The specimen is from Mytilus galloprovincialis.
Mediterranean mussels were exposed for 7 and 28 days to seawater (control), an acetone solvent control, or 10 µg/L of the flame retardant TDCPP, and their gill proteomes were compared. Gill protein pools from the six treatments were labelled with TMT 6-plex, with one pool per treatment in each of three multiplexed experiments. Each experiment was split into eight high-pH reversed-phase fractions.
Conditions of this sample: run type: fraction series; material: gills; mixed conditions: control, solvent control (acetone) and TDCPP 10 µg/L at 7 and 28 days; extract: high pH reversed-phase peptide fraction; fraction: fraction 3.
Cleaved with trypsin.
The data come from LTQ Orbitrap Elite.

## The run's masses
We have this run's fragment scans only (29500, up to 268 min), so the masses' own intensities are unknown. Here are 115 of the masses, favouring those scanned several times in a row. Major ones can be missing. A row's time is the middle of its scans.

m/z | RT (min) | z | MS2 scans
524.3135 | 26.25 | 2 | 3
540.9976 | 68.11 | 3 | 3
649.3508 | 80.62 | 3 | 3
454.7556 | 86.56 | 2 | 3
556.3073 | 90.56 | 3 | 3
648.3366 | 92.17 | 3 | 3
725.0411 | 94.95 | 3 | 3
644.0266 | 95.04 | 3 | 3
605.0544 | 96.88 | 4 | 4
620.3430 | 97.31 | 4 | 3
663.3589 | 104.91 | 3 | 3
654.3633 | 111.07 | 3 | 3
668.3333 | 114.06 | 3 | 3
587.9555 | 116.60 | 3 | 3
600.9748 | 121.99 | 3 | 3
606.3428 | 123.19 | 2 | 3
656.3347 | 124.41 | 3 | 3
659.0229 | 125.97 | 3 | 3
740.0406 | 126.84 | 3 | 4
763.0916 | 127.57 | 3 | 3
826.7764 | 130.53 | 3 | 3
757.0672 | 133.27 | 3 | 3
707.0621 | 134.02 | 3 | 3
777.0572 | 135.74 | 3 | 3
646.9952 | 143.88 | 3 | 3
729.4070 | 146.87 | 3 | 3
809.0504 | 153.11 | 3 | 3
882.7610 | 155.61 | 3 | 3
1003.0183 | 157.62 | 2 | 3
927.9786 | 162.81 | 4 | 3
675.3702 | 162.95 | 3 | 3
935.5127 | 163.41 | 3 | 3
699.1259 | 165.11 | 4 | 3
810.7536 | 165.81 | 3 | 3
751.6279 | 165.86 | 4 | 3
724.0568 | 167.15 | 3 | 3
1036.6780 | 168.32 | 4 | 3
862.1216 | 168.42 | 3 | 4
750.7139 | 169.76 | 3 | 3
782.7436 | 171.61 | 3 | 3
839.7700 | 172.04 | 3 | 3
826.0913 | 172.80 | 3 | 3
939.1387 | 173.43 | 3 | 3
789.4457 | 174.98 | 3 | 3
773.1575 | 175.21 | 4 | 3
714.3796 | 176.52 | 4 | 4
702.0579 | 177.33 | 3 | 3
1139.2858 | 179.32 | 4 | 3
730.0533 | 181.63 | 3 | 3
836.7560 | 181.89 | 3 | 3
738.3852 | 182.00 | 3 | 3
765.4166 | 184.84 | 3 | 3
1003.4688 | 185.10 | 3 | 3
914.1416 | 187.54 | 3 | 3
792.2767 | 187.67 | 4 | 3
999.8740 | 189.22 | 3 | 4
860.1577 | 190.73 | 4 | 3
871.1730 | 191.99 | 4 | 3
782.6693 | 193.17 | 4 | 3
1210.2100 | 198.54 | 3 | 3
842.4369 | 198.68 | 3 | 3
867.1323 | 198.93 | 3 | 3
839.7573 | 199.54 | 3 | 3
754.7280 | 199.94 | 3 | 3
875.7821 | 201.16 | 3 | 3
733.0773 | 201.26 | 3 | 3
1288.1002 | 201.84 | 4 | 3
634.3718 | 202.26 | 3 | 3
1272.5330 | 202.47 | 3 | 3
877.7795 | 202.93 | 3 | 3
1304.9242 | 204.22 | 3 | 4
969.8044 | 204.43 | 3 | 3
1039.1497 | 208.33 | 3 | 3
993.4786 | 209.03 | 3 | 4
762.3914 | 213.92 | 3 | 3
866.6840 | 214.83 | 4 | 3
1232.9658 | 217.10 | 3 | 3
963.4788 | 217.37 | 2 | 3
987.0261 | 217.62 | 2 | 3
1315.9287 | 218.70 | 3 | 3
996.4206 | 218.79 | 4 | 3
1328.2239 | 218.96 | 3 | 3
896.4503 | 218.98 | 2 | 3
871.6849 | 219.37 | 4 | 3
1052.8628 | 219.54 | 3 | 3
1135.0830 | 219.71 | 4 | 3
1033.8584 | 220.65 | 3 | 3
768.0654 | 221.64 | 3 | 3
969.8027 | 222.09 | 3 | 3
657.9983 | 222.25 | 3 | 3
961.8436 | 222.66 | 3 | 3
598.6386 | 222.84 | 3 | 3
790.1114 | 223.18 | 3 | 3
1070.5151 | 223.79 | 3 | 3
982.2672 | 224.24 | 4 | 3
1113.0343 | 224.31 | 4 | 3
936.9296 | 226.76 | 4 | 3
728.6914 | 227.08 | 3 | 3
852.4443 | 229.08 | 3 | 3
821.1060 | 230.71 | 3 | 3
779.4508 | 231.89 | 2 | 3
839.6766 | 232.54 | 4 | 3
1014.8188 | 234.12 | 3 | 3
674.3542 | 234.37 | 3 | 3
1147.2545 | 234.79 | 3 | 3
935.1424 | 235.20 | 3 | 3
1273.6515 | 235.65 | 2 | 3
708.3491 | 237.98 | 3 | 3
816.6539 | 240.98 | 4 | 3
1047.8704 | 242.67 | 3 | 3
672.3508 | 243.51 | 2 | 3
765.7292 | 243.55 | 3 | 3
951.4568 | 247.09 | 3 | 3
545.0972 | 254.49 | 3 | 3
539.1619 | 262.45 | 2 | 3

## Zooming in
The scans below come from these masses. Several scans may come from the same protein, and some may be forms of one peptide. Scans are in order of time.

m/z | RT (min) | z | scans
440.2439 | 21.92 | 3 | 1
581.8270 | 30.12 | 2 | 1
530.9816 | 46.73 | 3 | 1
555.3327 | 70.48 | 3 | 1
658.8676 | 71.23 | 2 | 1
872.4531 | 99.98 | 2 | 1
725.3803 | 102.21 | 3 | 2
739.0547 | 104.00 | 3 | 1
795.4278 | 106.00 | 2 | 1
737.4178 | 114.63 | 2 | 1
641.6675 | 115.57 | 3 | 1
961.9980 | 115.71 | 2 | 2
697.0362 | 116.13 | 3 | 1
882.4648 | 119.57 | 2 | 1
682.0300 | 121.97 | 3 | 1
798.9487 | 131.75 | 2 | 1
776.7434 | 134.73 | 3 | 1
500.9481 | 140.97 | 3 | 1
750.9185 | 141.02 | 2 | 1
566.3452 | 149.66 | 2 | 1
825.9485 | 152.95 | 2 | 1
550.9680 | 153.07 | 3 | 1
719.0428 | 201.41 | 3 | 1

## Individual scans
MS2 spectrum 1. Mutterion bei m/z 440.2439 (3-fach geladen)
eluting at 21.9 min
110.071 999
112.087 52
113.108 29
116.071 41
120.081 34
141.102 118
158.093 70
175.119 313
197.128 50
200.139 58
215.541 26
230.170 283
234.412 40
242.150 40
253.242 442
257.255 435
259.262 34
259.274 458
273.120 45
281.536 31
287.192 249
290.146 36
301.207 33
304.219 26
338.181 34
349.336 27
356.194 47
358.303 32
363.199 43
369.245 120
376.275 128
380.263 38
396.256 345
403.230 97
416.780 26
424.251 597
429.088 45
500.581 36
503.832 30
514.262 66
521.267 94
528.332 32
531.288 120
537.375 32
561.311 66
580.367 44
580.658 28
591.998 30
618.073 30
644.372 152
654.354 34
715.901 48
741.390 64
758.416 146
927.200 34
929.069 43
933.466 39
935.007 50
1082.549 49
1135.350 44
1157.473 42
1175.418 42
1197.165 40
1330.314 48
Match: (tmt)-GHHNIQLDR [near certain]
From: Mitochondrial import receptor subunit TOM70 (MGAL_10B059104, A0A8B6EBS0)
Annotation:
mz,ion
110.071,imm H
112.087,imm R-NH3
158.093,y1-NH3
175.119,y1
230.170,cleaved tag
242.150,int. IQ
273.120,y2-NH3
287.192,b1
290.146,y2
338.181,b4^2
356.194,int. NIQ
396.256,a2
403.230,y3
424.251,b2
514.262,y4-NH3
531.288,y4
561.311,b3
644.372,y5
741.390,y6-NH3
758.416,y6

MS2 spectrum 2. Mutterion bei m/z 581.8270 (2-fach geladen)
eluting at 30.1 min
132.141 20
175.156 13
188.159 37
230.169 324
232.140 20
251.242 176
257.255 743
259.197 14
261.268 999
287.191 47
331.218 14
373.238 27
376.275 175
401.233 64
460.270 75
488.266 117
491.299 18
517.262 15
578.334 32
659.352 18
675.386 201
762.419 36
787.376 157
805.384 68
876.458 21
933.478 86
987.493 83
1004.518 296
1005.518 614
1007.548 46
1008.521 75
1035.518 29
Match: (tmt)-GNSPSDK(tmt) [near certain]
From: Uncharacterized protein (MGAL_10B088700, A0A8B6G5H2)
Annotation:
mz,ion
230.169,cleaved tag
259.197,a1
287.191,b1
373.238,a2
376.275,y1
401.233,b2
460.270,a3
488.266,b3
491.299,y2
578.334,y3
675.386,y4
762.419,y5
787.376,b6
876.458,y6

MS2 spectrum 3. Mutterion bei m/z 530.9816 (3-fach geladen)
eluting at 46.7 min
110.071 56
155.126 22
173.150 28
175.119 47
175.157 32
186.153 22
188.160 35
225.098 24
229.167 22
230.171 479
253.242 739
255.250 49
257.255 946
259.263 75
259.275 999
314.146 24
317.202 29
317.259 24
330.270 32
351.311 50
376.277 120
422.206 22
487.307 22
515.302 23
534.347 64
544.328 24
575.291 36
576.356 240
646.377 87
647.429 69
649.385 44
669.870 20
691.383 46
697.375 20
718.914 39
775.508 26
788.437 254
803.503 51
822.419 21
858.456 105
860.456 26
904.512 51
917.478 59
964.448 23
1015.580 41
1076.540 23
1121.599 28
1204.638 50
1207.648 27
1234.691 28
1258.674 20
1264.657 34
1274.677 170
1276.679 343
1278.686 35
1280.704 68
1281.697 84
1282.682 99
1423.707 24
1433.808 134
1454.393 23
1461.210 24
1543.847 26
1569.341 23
Match: (tmt)-SK(tmt)EPDAEK(tmt) [very likely]
From: Uncharacterized protein (MGAL_10B081404, A0A8B6EUJ0)
Annotation:
mz,ion
230.171,cleaved tag
317.202,b1
376.277,y1
487.307,y2-H2O
576.356,y3
691.383,y4
775.508,a3
788.437,y5
803.503,b3
917.478,y6
1015.580,b5

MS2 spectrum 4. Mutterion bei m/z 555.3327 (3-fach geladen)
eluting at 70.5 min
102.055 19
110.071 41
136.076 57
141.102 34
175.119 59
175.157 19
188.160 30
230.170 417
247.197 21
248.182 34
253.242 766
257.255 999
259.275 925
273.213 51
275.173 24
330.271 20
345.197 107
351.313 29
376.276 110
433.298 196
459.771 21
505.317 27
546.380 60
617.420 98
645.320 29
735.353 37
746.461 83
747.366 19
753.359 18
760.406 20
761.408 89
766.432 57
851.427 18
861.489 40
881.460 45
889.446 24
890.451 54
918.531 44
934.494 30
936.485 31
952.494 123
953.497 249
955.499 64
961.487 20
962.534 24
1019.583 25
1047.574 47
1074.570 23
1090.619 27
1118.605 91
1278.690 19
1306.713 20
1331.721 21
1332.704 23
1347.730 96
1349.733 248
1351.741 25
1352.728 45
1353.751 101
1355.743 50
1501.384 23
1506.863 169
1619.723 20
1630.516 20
Match: (tmt)-DK(tmt)TDEAIGK(tmt) [very likely]
From: Uncharacterized protein (MGAL_10B092321A, A0A8B6CB09)
Annotation:
mz,ion
102.055,imm E
230.170,cleaved tag
345.197,b1
376.276,y1
433.298,y2
459.771,b4^2
546.380,y3
617.420,y4
746.461,y5
861.489,y6
918.531,b4
962.534,y7
1019.583,a5
1047.574,b5
1090.619,a6
1118.605,b6

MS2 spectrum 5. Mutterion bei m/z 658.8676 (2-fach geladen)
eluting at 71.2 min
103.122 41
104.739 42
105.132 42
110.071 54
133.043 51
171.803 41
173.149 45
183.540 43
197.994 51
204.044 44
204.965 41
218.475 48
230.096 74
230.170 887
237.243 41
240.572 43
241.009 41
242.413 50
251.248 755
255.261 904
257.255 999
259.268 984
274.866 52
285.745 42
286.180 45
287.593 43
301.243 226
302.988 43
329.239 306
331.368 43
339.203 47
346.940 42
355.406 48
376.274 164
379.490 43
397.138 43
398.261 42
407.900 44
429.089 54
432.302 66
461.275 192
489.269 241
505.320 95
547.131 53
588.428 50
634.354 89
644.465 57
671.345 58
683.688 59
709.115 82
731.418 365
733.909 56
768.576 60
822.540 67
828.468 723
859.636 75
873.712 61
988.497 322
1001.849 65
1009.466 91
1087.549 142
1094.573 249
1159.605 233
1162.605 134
Match: (tmt)-VC(cam)PPEEK(tmt) [near certain]
From: Mitochondrial import receptor subunit TOM70 (MGAL_10B059104, A0A8B6EBS0)
Annotation:
mz,ion
133.043,imm C(cam)
230.170,cleaved tag
301.243,a1
329.239,b1
376.274,y1
461.275,a2
489.269,b2
505.320,y2
634.354,y3
731.418,y4
828.468,y5
988.497,y6

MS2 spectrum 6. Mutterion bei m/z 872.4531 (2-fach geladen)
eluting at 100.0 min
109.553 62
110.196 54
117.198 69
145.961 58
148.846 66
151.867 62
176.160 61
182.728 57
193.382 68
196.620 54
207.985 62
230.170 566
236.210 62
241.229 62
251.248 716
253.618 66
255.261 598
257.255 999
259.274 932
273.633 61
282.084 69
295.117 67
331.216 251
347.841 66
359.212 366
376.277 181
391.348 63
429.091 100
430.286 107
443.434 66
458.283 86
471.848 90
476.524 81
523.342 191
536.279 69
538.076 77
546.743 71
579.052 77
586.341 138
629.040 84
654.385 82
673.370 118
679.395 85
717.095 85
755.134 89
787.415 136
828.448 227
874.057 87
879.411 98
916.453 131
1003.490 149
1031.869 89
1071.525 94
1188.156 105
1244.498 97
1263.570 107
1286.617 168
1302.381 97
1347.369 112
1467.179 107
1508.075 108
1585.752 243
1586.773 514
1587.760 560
Match: (tmt)-EVQSNESSMFK(tmt) [near certain]
From: Actin-modulator (MGAL_10B092197A, A0A8B6E885)
Annotation:
mz,ion
230.170,cleaved tag
331.216,a1
359.212,b1
376.277,y1
430.286,a2
458.283,b2
523.342,y2
536.279,y7^2
586.341,b3
654.385,y3
673.370,b4
787.415,b5
828.448,y5
916.453,b6
1003.490,b7
1071.525,y7
1286.617,y9

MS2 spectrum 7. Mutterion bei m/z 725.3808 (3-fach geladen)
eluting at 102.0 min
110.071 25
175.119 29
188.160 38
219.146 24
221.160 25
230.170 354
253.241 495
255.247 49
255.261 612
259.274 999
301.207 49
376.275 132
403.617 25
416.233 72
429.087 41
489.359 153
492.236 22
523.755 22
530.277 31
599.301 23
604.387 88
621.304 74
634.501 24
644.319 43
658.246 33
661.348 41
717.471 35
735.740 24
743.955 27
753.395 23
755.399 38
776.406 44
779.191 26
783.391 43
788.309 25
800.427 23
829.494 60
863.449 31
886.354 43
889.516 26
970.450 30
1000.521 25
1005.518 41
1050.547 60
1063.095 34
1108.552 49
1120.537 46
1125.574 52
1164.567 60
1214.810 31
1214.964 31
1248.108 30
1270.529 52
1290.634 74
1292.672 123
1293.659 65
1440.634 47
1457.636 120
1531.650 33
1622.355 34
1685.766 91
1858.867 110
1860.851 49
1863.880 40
Match: (tmt)-ADNNRPLDC(cam)GDIDIK(tmt) [near certain]
From: Fibrinogen-related protein 2 (FREP2, E6ZCD4)
Annotation:
mz,ion
230.170,cleaved tag
301.207,b1
376.275,y1
416.233,b2
489.359,y2
530.277,b3
604.387,y3
644.319,b4
658.246,int. PLDC(cam)GD
717.471,y4
783.391,b5-NH3
800.427,b5
889.516,y6
1108.552,b8-NH3
1125.574,b8
1164.567,y8
1440.634,b11-NH3
1685.766,b13

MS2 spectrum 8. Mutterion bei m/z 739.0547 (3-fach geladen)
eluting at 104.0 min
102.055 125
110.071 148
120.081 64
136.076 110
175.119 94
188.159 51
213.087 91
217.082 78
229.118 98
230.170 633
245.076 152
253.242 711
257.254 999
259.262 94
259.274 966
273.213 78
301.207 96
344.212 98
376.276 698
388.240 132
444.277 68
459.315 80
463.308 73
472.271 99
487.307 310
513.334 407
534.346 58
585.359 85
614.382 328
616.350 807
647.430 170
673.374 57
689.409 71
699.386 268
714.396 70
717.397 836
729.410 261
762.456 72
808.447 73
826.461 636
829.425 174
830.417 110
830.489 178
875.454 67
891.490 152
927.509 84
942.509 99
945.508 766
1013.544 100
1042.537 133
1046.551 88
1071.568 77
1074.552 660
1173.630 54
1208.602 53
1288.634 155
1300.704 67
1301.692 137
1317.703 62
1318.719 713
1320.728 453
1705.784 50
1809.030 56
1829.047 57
Match: (tmt)-ASVETLDEVDTPDTHK(tmt) [near certain]
From: Actin-modulator (MGAL_10B092197A, A0A8B6E885)
Annotation:
mz,ion
102.055,imm E
110.071,imm H
213.087,int. PD
217.082,int. DT
229.118,int. VE
230.170,cleaved tag
245.076,int. DE
273.213,a1
301.207,b1
376.276,y1
388.240,b2
459.315,a3
487.307,b3
513.334,y2
614.382,y3
616.350,b4
699.386,b5-H2O
717.397,b5
729.410,y4
808.447,y5-H2O
826.461,y5
830.489,b6
927.509,y6
945.508,b7
1042.537,y7
1046.551,a8
1074.552,b8
1173.630,b9

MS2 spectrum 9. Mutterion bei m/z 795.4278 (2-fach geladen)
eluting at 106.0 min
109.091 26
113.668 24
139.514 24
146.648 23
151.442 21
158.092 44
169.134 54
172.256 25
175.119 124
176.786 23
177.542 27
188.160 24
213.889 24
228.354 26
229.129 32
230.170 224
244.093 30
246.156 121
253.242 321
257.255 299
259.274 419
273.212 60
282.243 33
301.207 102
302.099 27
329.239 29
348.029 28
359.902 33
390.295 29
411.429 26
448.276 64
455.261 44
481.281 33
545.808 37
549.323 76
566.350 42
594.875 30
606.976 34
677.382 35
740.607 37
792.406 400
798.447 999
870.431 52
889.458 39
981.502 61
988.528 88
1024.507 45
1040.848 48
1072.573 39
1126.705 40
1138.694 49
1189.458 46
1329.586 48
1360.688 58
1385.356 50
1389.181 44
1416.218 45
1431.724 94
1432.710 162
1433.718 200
Match: (tmt)-AFTQDPVINEAR [near certain]
From: Mitochondrial import receptor subunit TOM70 (MGAL_10B059104, A0A8B6EBS0)
Annotation:
mz,ion
158.092,y1-NH3
175.119,y1
229.129,y2-NH3
230.170,cleaved tag
244.093,int. QD
246.156,y2
273.212,a1
301.207,b1
448.276,b2
549.323,b3
677.382,b4
792.406,b5
798.447,y7
889.458,b6
988.528,b7
1024.507,y9-NH3

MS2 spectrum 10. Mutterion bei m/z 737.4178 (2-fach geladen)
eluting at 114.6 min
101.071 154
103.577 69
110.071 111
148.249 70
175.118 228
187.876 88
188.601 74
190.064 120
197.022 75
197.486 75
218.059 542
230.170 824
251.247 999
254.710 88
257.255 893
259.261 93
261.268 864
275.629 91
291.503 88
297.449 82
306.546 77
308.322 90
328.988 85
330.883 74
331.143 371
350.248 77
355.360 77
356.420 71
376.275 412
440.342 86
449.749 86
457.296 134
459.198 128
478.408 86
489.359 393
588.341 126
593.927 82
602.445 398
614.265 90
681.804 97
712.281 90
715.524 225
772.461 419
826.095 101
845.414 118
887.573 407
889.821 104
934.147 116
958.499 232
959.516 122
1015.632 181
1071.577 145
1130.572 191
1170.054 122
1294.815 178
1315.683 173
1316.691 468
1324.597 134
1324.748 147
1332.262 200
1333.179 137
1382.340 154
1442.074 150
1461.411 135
Match: C(cam)GLQQGDIILK(tmt) [near certain]
From: LIM domain-binding protein 3 (MGAL_10B071137, A0A8B6FJF6)
Annotation:
mz,ion
101.071,imm Q
190.064,a2
218.059,b2
230.170,cleaved tag
331.143,b3
376.275,y1
459.198,b4
489.359,y2
602.445,y3
715.524,y4
887.573,y6
1015.632,y7

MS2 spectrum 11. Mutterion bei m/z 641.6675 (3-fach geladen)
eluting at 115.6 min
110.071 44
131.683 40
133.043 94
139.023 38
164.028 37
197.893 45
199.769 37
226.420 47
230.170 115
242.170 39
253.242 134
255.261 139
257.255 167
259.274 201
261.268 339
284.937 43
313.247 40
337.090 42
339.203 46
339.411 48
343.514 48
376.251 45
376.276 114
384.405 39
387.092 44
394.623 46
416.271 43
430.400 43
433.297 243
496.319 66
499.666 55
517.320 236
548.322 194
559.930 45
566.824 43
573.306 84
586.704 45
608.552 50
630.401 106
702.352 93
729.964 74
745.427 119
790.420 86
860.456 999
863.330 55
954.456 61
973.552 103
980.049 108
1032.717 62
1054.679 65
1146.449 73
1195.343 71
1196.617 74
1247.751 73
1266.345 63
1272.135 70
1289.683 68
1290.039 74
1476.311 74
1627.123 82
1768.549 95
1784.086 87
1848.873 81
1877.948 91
Match: (tmt)-SVTIDDIC(cam)NQN(deam)GK(tmt) [very likely]
From: Uncharacterized protein (MGAL_10B064534, A0A8B6EUQ5)
Annotation:
mz,ion
133.043,imm C(cam)
230.170,cleaved tag
376.276,y1
416.271,b2
433.297,y2
517.320,b3
548.322,y3
630.401,b4
745.427,b5
790.420,y5
860.456,b6
973.552,b7

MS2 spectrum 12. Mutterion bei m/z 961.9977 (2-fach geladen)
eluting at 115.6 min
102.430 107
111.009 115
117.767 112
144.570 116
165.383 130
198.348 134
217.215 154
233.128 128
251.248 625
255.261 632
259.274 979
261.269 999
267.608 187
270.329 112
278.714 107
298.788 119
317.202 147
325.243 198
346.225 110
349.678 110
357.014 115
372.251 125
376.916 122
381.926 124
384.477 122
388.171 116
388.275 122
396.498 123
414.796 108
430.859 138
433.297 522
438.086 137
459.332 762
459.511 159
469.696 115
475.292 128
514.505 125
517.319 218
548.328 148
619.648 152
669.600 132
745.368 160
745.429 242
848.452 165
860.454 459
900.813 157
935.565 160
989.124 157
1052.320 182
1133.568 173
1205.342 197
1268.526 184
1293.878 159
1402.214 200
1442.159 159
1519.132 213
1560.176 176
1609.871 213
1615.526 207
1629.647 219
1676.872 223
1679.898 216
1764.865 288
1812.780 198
Same neutral mass as scan 11, in a different charge state and at about the same time. The peaks in common include scan 11's b3, b5, b6, y2 and y3.
Match: (tmt)-SVTIDDIC(cam)NQN(deam)GK(tmt) [toss-up]
From: Uncharacterized protein (MGAL_10B064534, A0A8B6EUQ5), if the peptide is right
Annotation:
mz,ion
317.202,b1
388.275,a2
433.297,y2
517.319,b3
548.328,y3
745.368,y11-H2O^2
745.429,b5
860.454,b6
1133.568,b8

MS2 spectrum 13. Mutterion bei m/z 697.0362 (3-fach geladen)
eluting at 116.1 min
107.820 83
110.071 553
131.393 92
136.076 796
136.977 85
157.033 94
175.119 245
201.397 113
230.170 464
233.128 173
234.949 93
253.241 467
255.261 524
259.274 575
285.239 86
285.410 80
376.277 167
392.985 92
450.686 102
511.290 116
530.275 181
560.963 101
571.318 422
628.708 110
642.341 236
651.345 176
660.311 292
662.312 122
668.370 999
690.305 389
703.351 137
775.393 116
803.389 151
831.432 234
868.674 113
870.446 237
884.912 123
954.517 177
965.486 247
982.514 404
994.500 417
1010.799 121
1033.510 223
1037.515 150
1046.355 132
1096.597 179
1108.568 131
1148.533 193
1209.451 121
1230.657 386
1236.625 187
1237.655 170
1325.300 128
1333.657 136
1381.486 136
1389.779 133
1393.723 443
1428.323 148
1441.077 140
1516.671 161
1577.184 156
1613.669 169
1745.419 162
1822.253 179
Match: (tmt)-RSEGPPELYYPPGLER [near certain]
From: Leucine-rich repeat-containing protein 72 (MGAL_10B073363, A0A8B6E383)
Annotation:
mz,ion
136.076,imm Y
175.119,y1
230.170,cleaved tag
571.318,y5
642.341,b4-NH3
651.345,y6-NH3
668.370,y6
831.432,y7
954.517,a7
965.486,b7-NH3
982.514,b7
994.500,y8
1236.625,y10

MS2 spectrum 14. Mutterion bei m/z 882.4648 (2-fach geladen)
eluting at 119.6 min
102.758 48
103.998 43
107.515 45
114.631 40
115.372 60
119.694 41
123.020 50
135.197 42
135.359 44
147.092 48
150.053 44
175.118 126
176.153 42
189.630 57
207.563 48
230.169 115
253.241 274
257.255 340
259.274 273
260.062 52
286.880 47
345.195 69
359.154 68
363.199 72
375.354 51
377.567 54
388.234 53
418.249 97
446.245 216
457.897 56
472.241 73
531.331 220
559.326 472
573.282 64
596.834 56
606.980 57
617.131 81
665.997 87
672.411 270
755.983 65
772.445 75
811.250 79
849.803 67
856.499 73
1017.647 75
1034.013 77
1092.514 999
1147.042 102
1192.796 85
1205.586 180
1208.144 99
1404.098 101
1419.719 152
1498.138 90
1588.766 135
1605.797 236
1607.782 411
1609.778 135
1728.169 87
Match: (tmt)-DTLIPSSSLEESTR [near certain]
From: Gasdermin pore forming domain-containing protein (MGAL_10B018591, A0A8B6CLD1)
Annotation:
mz,ion
175.118,y1
230.169,cleaved tag
345.195,b1
359.154,int. PSSS
363.199,y3
418.249,a2
446.245,b2
472.241,int. PSSSL
531.331,a3
559.326,b3
672.411,b4
856.499,b6
1092.514,y10
1205.586,y11
1419.719,y13

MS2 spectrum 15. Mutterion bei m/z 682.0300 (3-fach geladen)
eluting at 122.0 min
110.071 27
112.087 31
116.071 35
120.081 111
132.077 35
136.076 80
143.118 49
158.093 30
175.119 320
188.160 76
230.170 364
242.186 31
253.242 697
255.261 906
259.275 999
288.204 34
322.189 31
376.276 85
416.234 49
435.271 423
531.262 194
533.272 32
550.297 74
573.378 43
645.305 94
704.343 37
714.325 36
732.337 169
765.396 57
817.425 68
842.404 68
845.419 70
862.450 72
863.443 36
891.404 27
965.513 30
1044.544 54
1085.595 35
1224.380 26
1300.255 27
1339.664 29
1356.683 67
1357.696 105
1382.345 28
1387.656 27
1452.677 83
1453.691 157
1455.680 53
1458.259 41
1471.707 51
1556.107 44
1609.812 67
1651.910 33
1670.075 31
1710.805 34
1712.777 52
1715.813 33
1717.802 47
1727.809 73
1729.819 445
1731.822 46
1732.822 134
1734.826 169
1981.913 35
Match: (tmt)-GEDNSLK(tmt)YEDFIR [near certain]
From: Sulfhydryl light chain (MGAL_10B035165, A0A8B6BHU6)
Annotation:
mz,ion
112.087,imm R-NH3
120.081,imm F
136.076,imm Y
158.093,y1-NH3
175.119,y1
230.170,cleaved tag
288.204,y2
416.234,b2
435.271,y3
531.262,b3
533.272,y4-NH3
550.297,y4
645.305,b4
704.343,a5
714.325,b5-H2O
732.337,b5
765.396,int. K(tmt)YED
817.425,a6
842.404,y6
845.419,b6
1609.812,b10

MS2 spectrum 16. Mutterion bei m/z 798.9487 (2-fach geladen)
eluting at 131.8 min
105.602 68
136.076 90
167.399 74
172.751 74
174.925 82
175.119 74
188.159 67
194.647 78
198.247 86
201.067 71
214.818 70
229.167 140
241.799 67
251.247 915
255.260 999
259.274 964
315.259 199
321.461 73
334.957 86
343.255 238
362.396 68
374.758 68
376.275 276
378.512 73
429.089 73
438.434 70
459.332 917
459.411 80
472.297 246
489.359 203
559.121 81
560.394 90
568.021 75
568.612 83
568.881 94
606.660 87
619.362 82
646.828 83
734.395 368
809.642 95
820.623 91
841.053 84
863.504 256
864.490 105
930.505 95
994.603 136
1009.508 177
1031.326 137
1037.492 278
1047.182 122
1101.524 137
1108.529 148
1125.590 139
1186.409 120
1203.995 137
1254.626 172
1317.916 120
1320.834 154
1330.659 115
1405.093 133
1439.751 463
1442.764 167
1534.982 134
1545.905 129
Match: (tmt)-IEFDSSEAIK(tmt) [near certain]
From: Transmembrane protein 143 (MGAL_10B009482, A0A8B6FQ82)
Annotation:
mz,ion
315.259,a1
343.255,b1
376.275,y1
472.297,b2
489.359,y2
560.394,y3
619.362,b3
734.395,b4
863.504,y6
1037.492,b7
1108.529,b8
1125.590,y8
1254.626,y9

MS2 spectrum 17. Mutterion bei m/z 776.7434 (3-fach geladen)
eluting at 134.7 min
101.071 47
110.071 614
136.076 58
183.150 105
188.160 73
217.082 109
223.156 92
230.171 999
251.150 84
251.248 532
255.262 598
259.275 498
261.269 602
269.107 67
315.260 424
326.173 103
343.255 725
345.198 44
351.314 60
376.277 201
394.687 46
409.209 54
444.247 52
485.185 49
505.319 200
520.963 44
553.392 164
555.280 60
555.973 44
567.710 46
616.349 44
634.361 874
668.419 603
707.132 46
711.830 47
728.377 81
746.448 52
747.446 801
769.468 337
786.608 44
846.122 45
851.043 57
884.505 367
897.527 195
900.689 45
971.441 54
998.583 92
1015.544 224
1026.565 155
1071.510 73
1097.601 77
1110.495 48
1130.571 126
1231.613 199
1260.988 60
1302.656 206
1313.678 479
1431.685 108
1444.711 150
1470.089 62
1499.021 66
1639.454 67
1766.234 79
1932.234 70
Match: (tmt)-IPIDTQEATDMHLEEK(tmt) [near certain]
From: Uncharacterized protein (MGAL_10B059633, A0A8B6HTR7)
Annotation:
mz,ion
101.071,imm Q
110.071,imm H
217.082,int. DT
223.156,int. HL-CO
230.171,cleaved tag
251.150,int. HL
269.107,int. MH
315.260,a1
326.173,int. PID
343.255,b1
376.277,y1
485.185,int. TDMH
505.319,y2
553.392,b3
555.280,int. PIDTQ
616.349,y3-H2O
634.361,y3
668.419,b4
747.446,y4
769.468,b5
884.505,y5
897.527,b6
1015.544,y6
1026.565,b7
1097.601,b8
1130.571,y7
1231.613,y8
1302.656,y9
1313.678,b10
1444.711,b11

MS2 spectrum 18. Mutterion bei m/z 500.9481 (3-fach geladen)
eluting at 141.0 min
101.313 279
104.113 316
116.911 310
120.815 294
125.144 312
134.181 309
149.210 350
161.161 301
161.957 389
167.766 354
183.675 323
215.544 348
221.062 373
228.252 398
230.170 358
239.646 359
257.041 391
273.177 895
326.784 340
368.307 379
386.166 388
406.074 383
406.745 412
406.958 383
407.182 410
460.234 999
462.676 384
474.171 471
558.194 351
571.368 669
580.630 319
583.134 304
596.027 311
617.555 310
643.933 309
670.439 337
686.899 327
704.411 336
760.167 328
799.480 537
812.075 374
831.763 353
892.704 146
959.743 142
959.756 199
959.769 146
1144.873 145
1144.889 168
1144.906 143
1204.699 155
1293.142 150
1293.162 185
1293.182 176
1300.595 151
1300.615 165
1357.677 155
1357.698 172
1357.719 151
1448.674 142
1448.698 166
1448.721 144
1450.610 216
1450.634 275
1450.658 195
Match: (tmt)-VLEVEIEPGMR [very likely]
From: DnaJ homolog subfamily B member 11 (MGAL_10B002755, A0A8B6DP55)
Annotation:
mz,ion
230.170,cleaved tag
460.234,y4
571.368,b3
670.439,b4
799.480,b5

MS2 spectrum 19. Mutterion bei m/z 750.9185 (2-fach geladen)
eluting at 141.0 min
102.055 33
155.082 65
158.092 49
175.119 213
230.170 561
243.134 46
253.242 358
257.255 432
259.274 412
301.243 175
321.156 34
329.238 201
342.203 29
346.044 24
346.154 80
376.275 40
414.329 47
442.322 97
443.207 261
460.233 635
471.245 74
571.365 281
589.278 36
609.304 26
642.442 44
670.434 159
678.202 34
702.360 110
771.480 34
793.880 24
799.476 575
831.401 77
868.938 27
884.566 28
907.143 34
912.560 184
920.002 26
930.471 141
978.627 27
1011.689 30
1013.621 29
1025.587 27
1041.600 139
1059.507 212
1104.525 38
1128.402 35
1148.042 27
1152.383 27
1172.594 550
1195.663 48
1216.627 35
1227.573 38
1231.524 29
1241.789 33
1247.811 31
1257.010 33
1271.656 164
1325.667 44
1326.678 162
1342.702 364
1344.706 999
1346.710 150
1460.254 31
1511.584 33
The same neutral mass as scan 18, in a different charge state and at about the same time. Shared peaks include that scan's b3, b4, b5 and y4.
Match: (tmt)-VLEVEIEPGMR [near certain]
From: DnaJ homolog subfamily B member 11 (MGAL_10B002755, A0A8B6DP55)
Annotation:
mz,ion
102.055,imm E
155.082,int. PG
158.092,y1-NH3
175.119,y1
230.170,cleaved tag
243.134,int. LE
301.243,a1
329.238,b1
342.203,int. LEV
346.154,y3-NH3
414.329,a2
442.322,b2
443.207,y4-NH3
460.233,y4
471.245,int. LEVE
571.365,b3
589.278,y5
642.442,a4
670.434,b4
702.360,y6
771.480,a5
799.476,b5
831.401,y7
884.566,a6
912.560,b6
930.471,y8
1041.600,b7
1059.507,y9
1172.594,y10

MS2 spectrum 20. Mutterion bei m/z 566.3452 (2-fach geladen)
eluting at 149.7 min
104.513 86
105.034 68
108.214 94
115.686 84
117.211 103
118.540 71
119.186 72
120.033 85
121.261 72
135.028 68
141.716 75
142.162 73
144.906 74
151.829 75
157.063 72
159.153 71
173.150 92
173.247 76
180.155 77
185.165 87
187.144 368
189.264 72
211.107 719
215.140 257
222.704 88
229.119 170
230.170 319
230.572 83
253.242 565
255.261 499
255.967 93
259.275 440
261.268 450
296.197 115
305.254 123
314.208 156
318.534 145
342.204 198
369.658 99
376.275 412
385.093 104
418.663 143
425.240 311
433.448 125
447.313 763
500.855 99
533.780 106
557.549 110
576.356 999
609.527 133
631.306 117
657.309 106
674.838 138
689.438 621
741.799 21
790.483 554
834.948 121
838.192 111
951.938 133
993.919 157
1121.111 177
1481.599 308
Match: (ac)-SVLTLEAK(tmt) [near certain]
From: LIM domain-binding protein 3 (MGAL_10B071137, A0A8B6FJF6)
Annotation:
mz,ion
211.107,b2-H2O
229.119,b2
230.170,cleaved tag
314.208,a3
342.204,b3
376.275,y1
425.240,b4-H2O
447.313,y2
576.356,y3
689.438,y4
790.483,y5

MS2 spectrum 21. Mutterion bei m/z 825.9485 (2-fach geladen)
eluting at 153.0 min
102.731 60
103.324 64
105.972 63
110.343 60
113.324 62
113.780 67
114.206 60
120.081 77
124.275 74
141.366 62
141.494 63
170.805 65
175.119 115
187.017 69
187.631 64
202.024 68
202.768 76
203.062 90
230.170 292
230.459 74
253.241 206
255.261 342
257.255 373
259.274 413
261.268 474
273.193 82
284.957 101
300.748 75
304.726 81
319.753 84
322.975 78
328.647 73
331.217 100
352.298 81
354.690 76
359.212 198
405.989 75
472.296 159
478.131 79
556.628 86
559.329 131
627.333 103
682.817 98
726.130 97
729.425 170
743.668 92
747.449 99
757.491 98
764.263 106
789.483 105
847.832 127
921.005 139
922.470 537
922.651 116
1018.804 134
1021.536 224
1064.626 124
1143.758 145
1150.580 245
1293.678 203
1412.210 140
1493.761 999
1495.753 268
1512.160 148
Match: (tmt)-ELSFTDVEIVNR [near certain]
From: Metalloendopeptidase (MGAL_10B038792, A0A8B6CNH6)
Annotation:
mz,ion
120.081,imm F
175.119,y1
230.170,cleaved tag
331.217,a1
359.212,b1
472.296,b2
559.329,b3
729.425,y6
922.470,b6
1021.536,b7
1150.580,b8

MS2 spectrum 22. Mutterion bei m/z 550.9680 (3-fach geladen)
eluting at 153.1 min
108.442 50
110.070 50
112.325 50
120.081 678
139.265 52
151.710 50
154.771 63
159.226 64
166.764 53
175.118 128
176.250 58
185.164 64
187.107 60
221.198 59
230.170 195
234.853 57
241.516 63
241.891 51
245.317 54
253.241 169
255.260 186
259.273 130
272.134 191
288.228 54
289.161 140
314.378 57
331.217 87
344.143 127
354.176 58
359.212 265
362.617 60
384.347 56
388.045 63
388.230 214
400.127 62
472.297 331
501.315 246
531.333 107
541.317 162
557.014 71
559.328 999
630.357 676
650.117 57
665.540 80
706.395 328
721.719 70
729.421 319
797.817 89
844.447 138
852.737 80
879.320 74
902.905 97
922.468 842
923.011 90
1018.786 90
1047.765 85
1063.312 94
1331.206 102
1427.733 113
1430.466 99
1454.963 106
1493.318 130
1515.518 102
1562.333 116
The same neutral mass as scan 21, at another charge and at about the same time. The peaks in common include that scan's b1, b2, b3, b6, y1 and y6.
Match: (tmt)-ELSFTDVEIVNR [near certain]
From: Metalloendopeptidase (MGAL_10B038792, A0A8B6CNH6)
Annotation:
mz,ion
120.081,imm F
175.118,y1
230.170,cleaved tag
272.134,y2-NH3
289.161,y2
331.217,a1
344.143,int. DVE
359.212,b1
388.230,y3
472.297,b2
501.315,y4
531.333,a3
541.317,b3-H2O
559.328,b3
630.357,y5
706.395,b4
729.421,y6
844.447,y7
922.468,b6

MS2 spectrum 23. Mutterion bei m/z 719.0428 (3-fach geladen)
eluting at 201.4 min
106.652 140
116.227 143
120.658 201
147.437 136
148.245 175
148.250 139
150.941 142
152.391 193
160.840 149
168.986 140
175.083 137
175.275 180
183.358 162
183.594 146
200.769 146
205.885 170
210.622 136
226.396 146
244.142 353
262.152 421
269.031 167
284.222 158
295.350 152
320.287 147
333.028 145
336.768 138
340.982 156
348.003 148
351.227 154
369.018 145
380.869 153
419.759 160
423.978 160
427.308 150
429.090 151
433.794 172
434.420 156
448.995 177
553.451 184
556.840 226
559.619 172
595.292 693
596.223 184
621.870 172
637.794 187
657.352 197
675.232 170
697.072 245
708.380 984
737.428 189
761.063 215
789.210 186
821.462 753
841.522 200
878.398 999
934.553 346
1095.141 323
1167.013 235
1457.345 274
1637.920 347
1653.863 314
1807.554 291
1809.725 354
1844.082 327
Match: (tmt)-DSYLILETLPQEFDSR [very likely]
From: 26S proteasome regulatory subunit T5 (MGAL_10B045249, A0A8B6BI87)
Annotation:
mz,ion
244.142,y2-H2O
262.152,y2
595.292,b3
708.380,b4
821.462,b5
878.398,y7
934.553,b6

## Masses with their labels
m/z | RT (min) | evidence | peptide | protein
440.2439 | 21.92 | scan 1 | (tmt)-GHHNIQLDR | Mitochondrial import receptor subunit TOM70 (A0A8B6EBS0)
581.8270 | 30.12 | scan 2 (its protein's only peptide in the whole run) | (tmt)-GNSPSDK(tmt) | Uncharacterized protein (A0A8B6G5H2) (rests on one peptide)
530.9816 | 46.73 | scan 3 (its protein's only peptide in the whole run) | (tmt)-SK(tmt)EPDAEK(tmt) | Uncharacterized protein (A0A8B6EUJ0) (rests on one peptide)
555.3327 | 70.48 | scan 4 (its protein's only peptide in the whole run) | (tmt)-DK(tmt)TDEAIGK(tmt) | Uncharacterized protein (A0A8B6CB09) (rests on one peptide)
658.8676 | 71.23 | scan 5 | (tmt)-VC(cam)PPEEK(tmt) | Mitochondrial import receptor subunit TOM70 (A0A8B6EBS0)
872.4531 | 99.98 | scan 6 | (tmt)-EVQSNESSMFK(tmt) | Actin-modulator (A0A8B6E885)
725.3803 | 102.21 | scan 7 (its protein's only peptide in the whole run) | (tmt)-ADNNRPLDC(cam)GDIDIK(tmt) | FREP2 (rests on one peptide)
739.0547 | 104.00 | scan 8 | (tmt)-ASVETLDEVDTPDTHK(tmt) | Actin-modulator (A0A8B6E885)
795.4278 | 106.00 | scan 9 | (tmt)-AFTQDPVINEAR | Mitochondrial import receptor subunit TOM70 (A0A8B6EBS0)
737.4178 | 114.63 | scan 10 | C(cam)GLQQGDIILK(tmt) | LIM domain-binding protein 3 (A0A8B6FJF6)
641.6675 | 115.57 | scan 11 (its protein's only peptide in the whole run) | (tmt)-SVTIDDIC(cam)NQN(deam)GK(tmt) | Uncharacterized protein (A0A8B6EUQ5) (rests on one peptide)
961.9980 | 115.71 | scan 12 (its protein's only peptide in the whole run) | (tmt)-SVTIDDIC(cam)NQN(deam)GK(tmt) (uncertain) | Uncharacterized protein (A0A8B6EUQ5), if the peptide is right (rests on one peptide)
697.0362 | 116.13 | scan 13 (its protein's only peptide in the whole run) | (tmt)-RSEGPPELYYPPGLER | Leucine-rich repeat-containing protein 72 (A0A8B6E383) (rests on one peptide)
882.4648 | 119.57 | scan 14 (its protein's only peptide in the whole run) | (tmt)-DTLIPSSSLEESTR | Gasdermin pore forming domain-containing protein (A0A8B6CLD1) (rests on one peptide)
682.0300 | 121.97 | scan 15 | (tmt)-GEDNSLK(tmt)YEDFIR | Sulfhydryl light chain (A0A8B6BHU6)
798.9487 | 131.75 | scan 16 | (tmt)-IEFDSSEAIK(tmt) | Transmembrane protein 143 (A0A8B6FQ82)
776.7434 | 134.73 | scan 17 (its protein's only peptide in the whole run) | (tmt)-IPIDTQEATDMHLEEK(tmt) | Uncharacterized protein (A0A8B6HTR7) (rests on one peptide)
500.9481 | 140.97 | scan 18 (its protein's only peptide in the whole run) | (tmt)-VLEVEIEPGMR | DnaJ homolog subfamily B member 11 (A0A8B6DP55) (rests on one peptide)
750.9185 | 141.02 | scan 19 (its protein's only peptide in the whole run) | (tmt)-VLEVEIEPGMR | DnaJ homolog subfamily B member 11 (A0A8B6DP55) (rests on one peptide)
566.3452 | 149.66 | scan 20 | (ac)-SVLTLEAK(tmt) | LIM domain-binding protein 3 (A0A8B6FJF6)
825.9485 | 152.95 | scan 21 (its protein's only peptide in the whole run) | (tmt)-ELSFTDVEIVNR | Metalloendopeptidase (A0A8B6CNH6) (rests on one peptide)
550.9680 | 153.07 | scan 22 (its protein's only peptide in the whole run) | (tmt)-ELSFTDVEIVNR | Metalloendopeptidase (A0A8B6CNH6) (rests on one peptide)
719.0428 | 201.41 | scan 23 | (tmt)-DSYLILETLPQEFDSR | 26S proteasome regulatory subunit T5 (A0A8B6BI87)

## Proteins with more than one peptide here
- Scans 1, 5 and 9: 3 peptides of Mitochondrial import receptor subunit TOM70 (MGAL_10B059104, A0A8B6EBS0). These scans cover residues 134-140, 254-265 and 396-404 of its 607 residues.
- Scans 6 and 8: 2 peptides of Actin-modulator (MGAL_10B092197A, A0A8B6E885). These scans cover residues 129-139 and 235-250 of its 368 residues.
- Scans 10 and 20: 2 peptides of LIM domain-binding protein 3 (MGAL_10B071137, A0A8B6FJF6). These scans cover residues 2-9 and 47-57 of its 172 residues.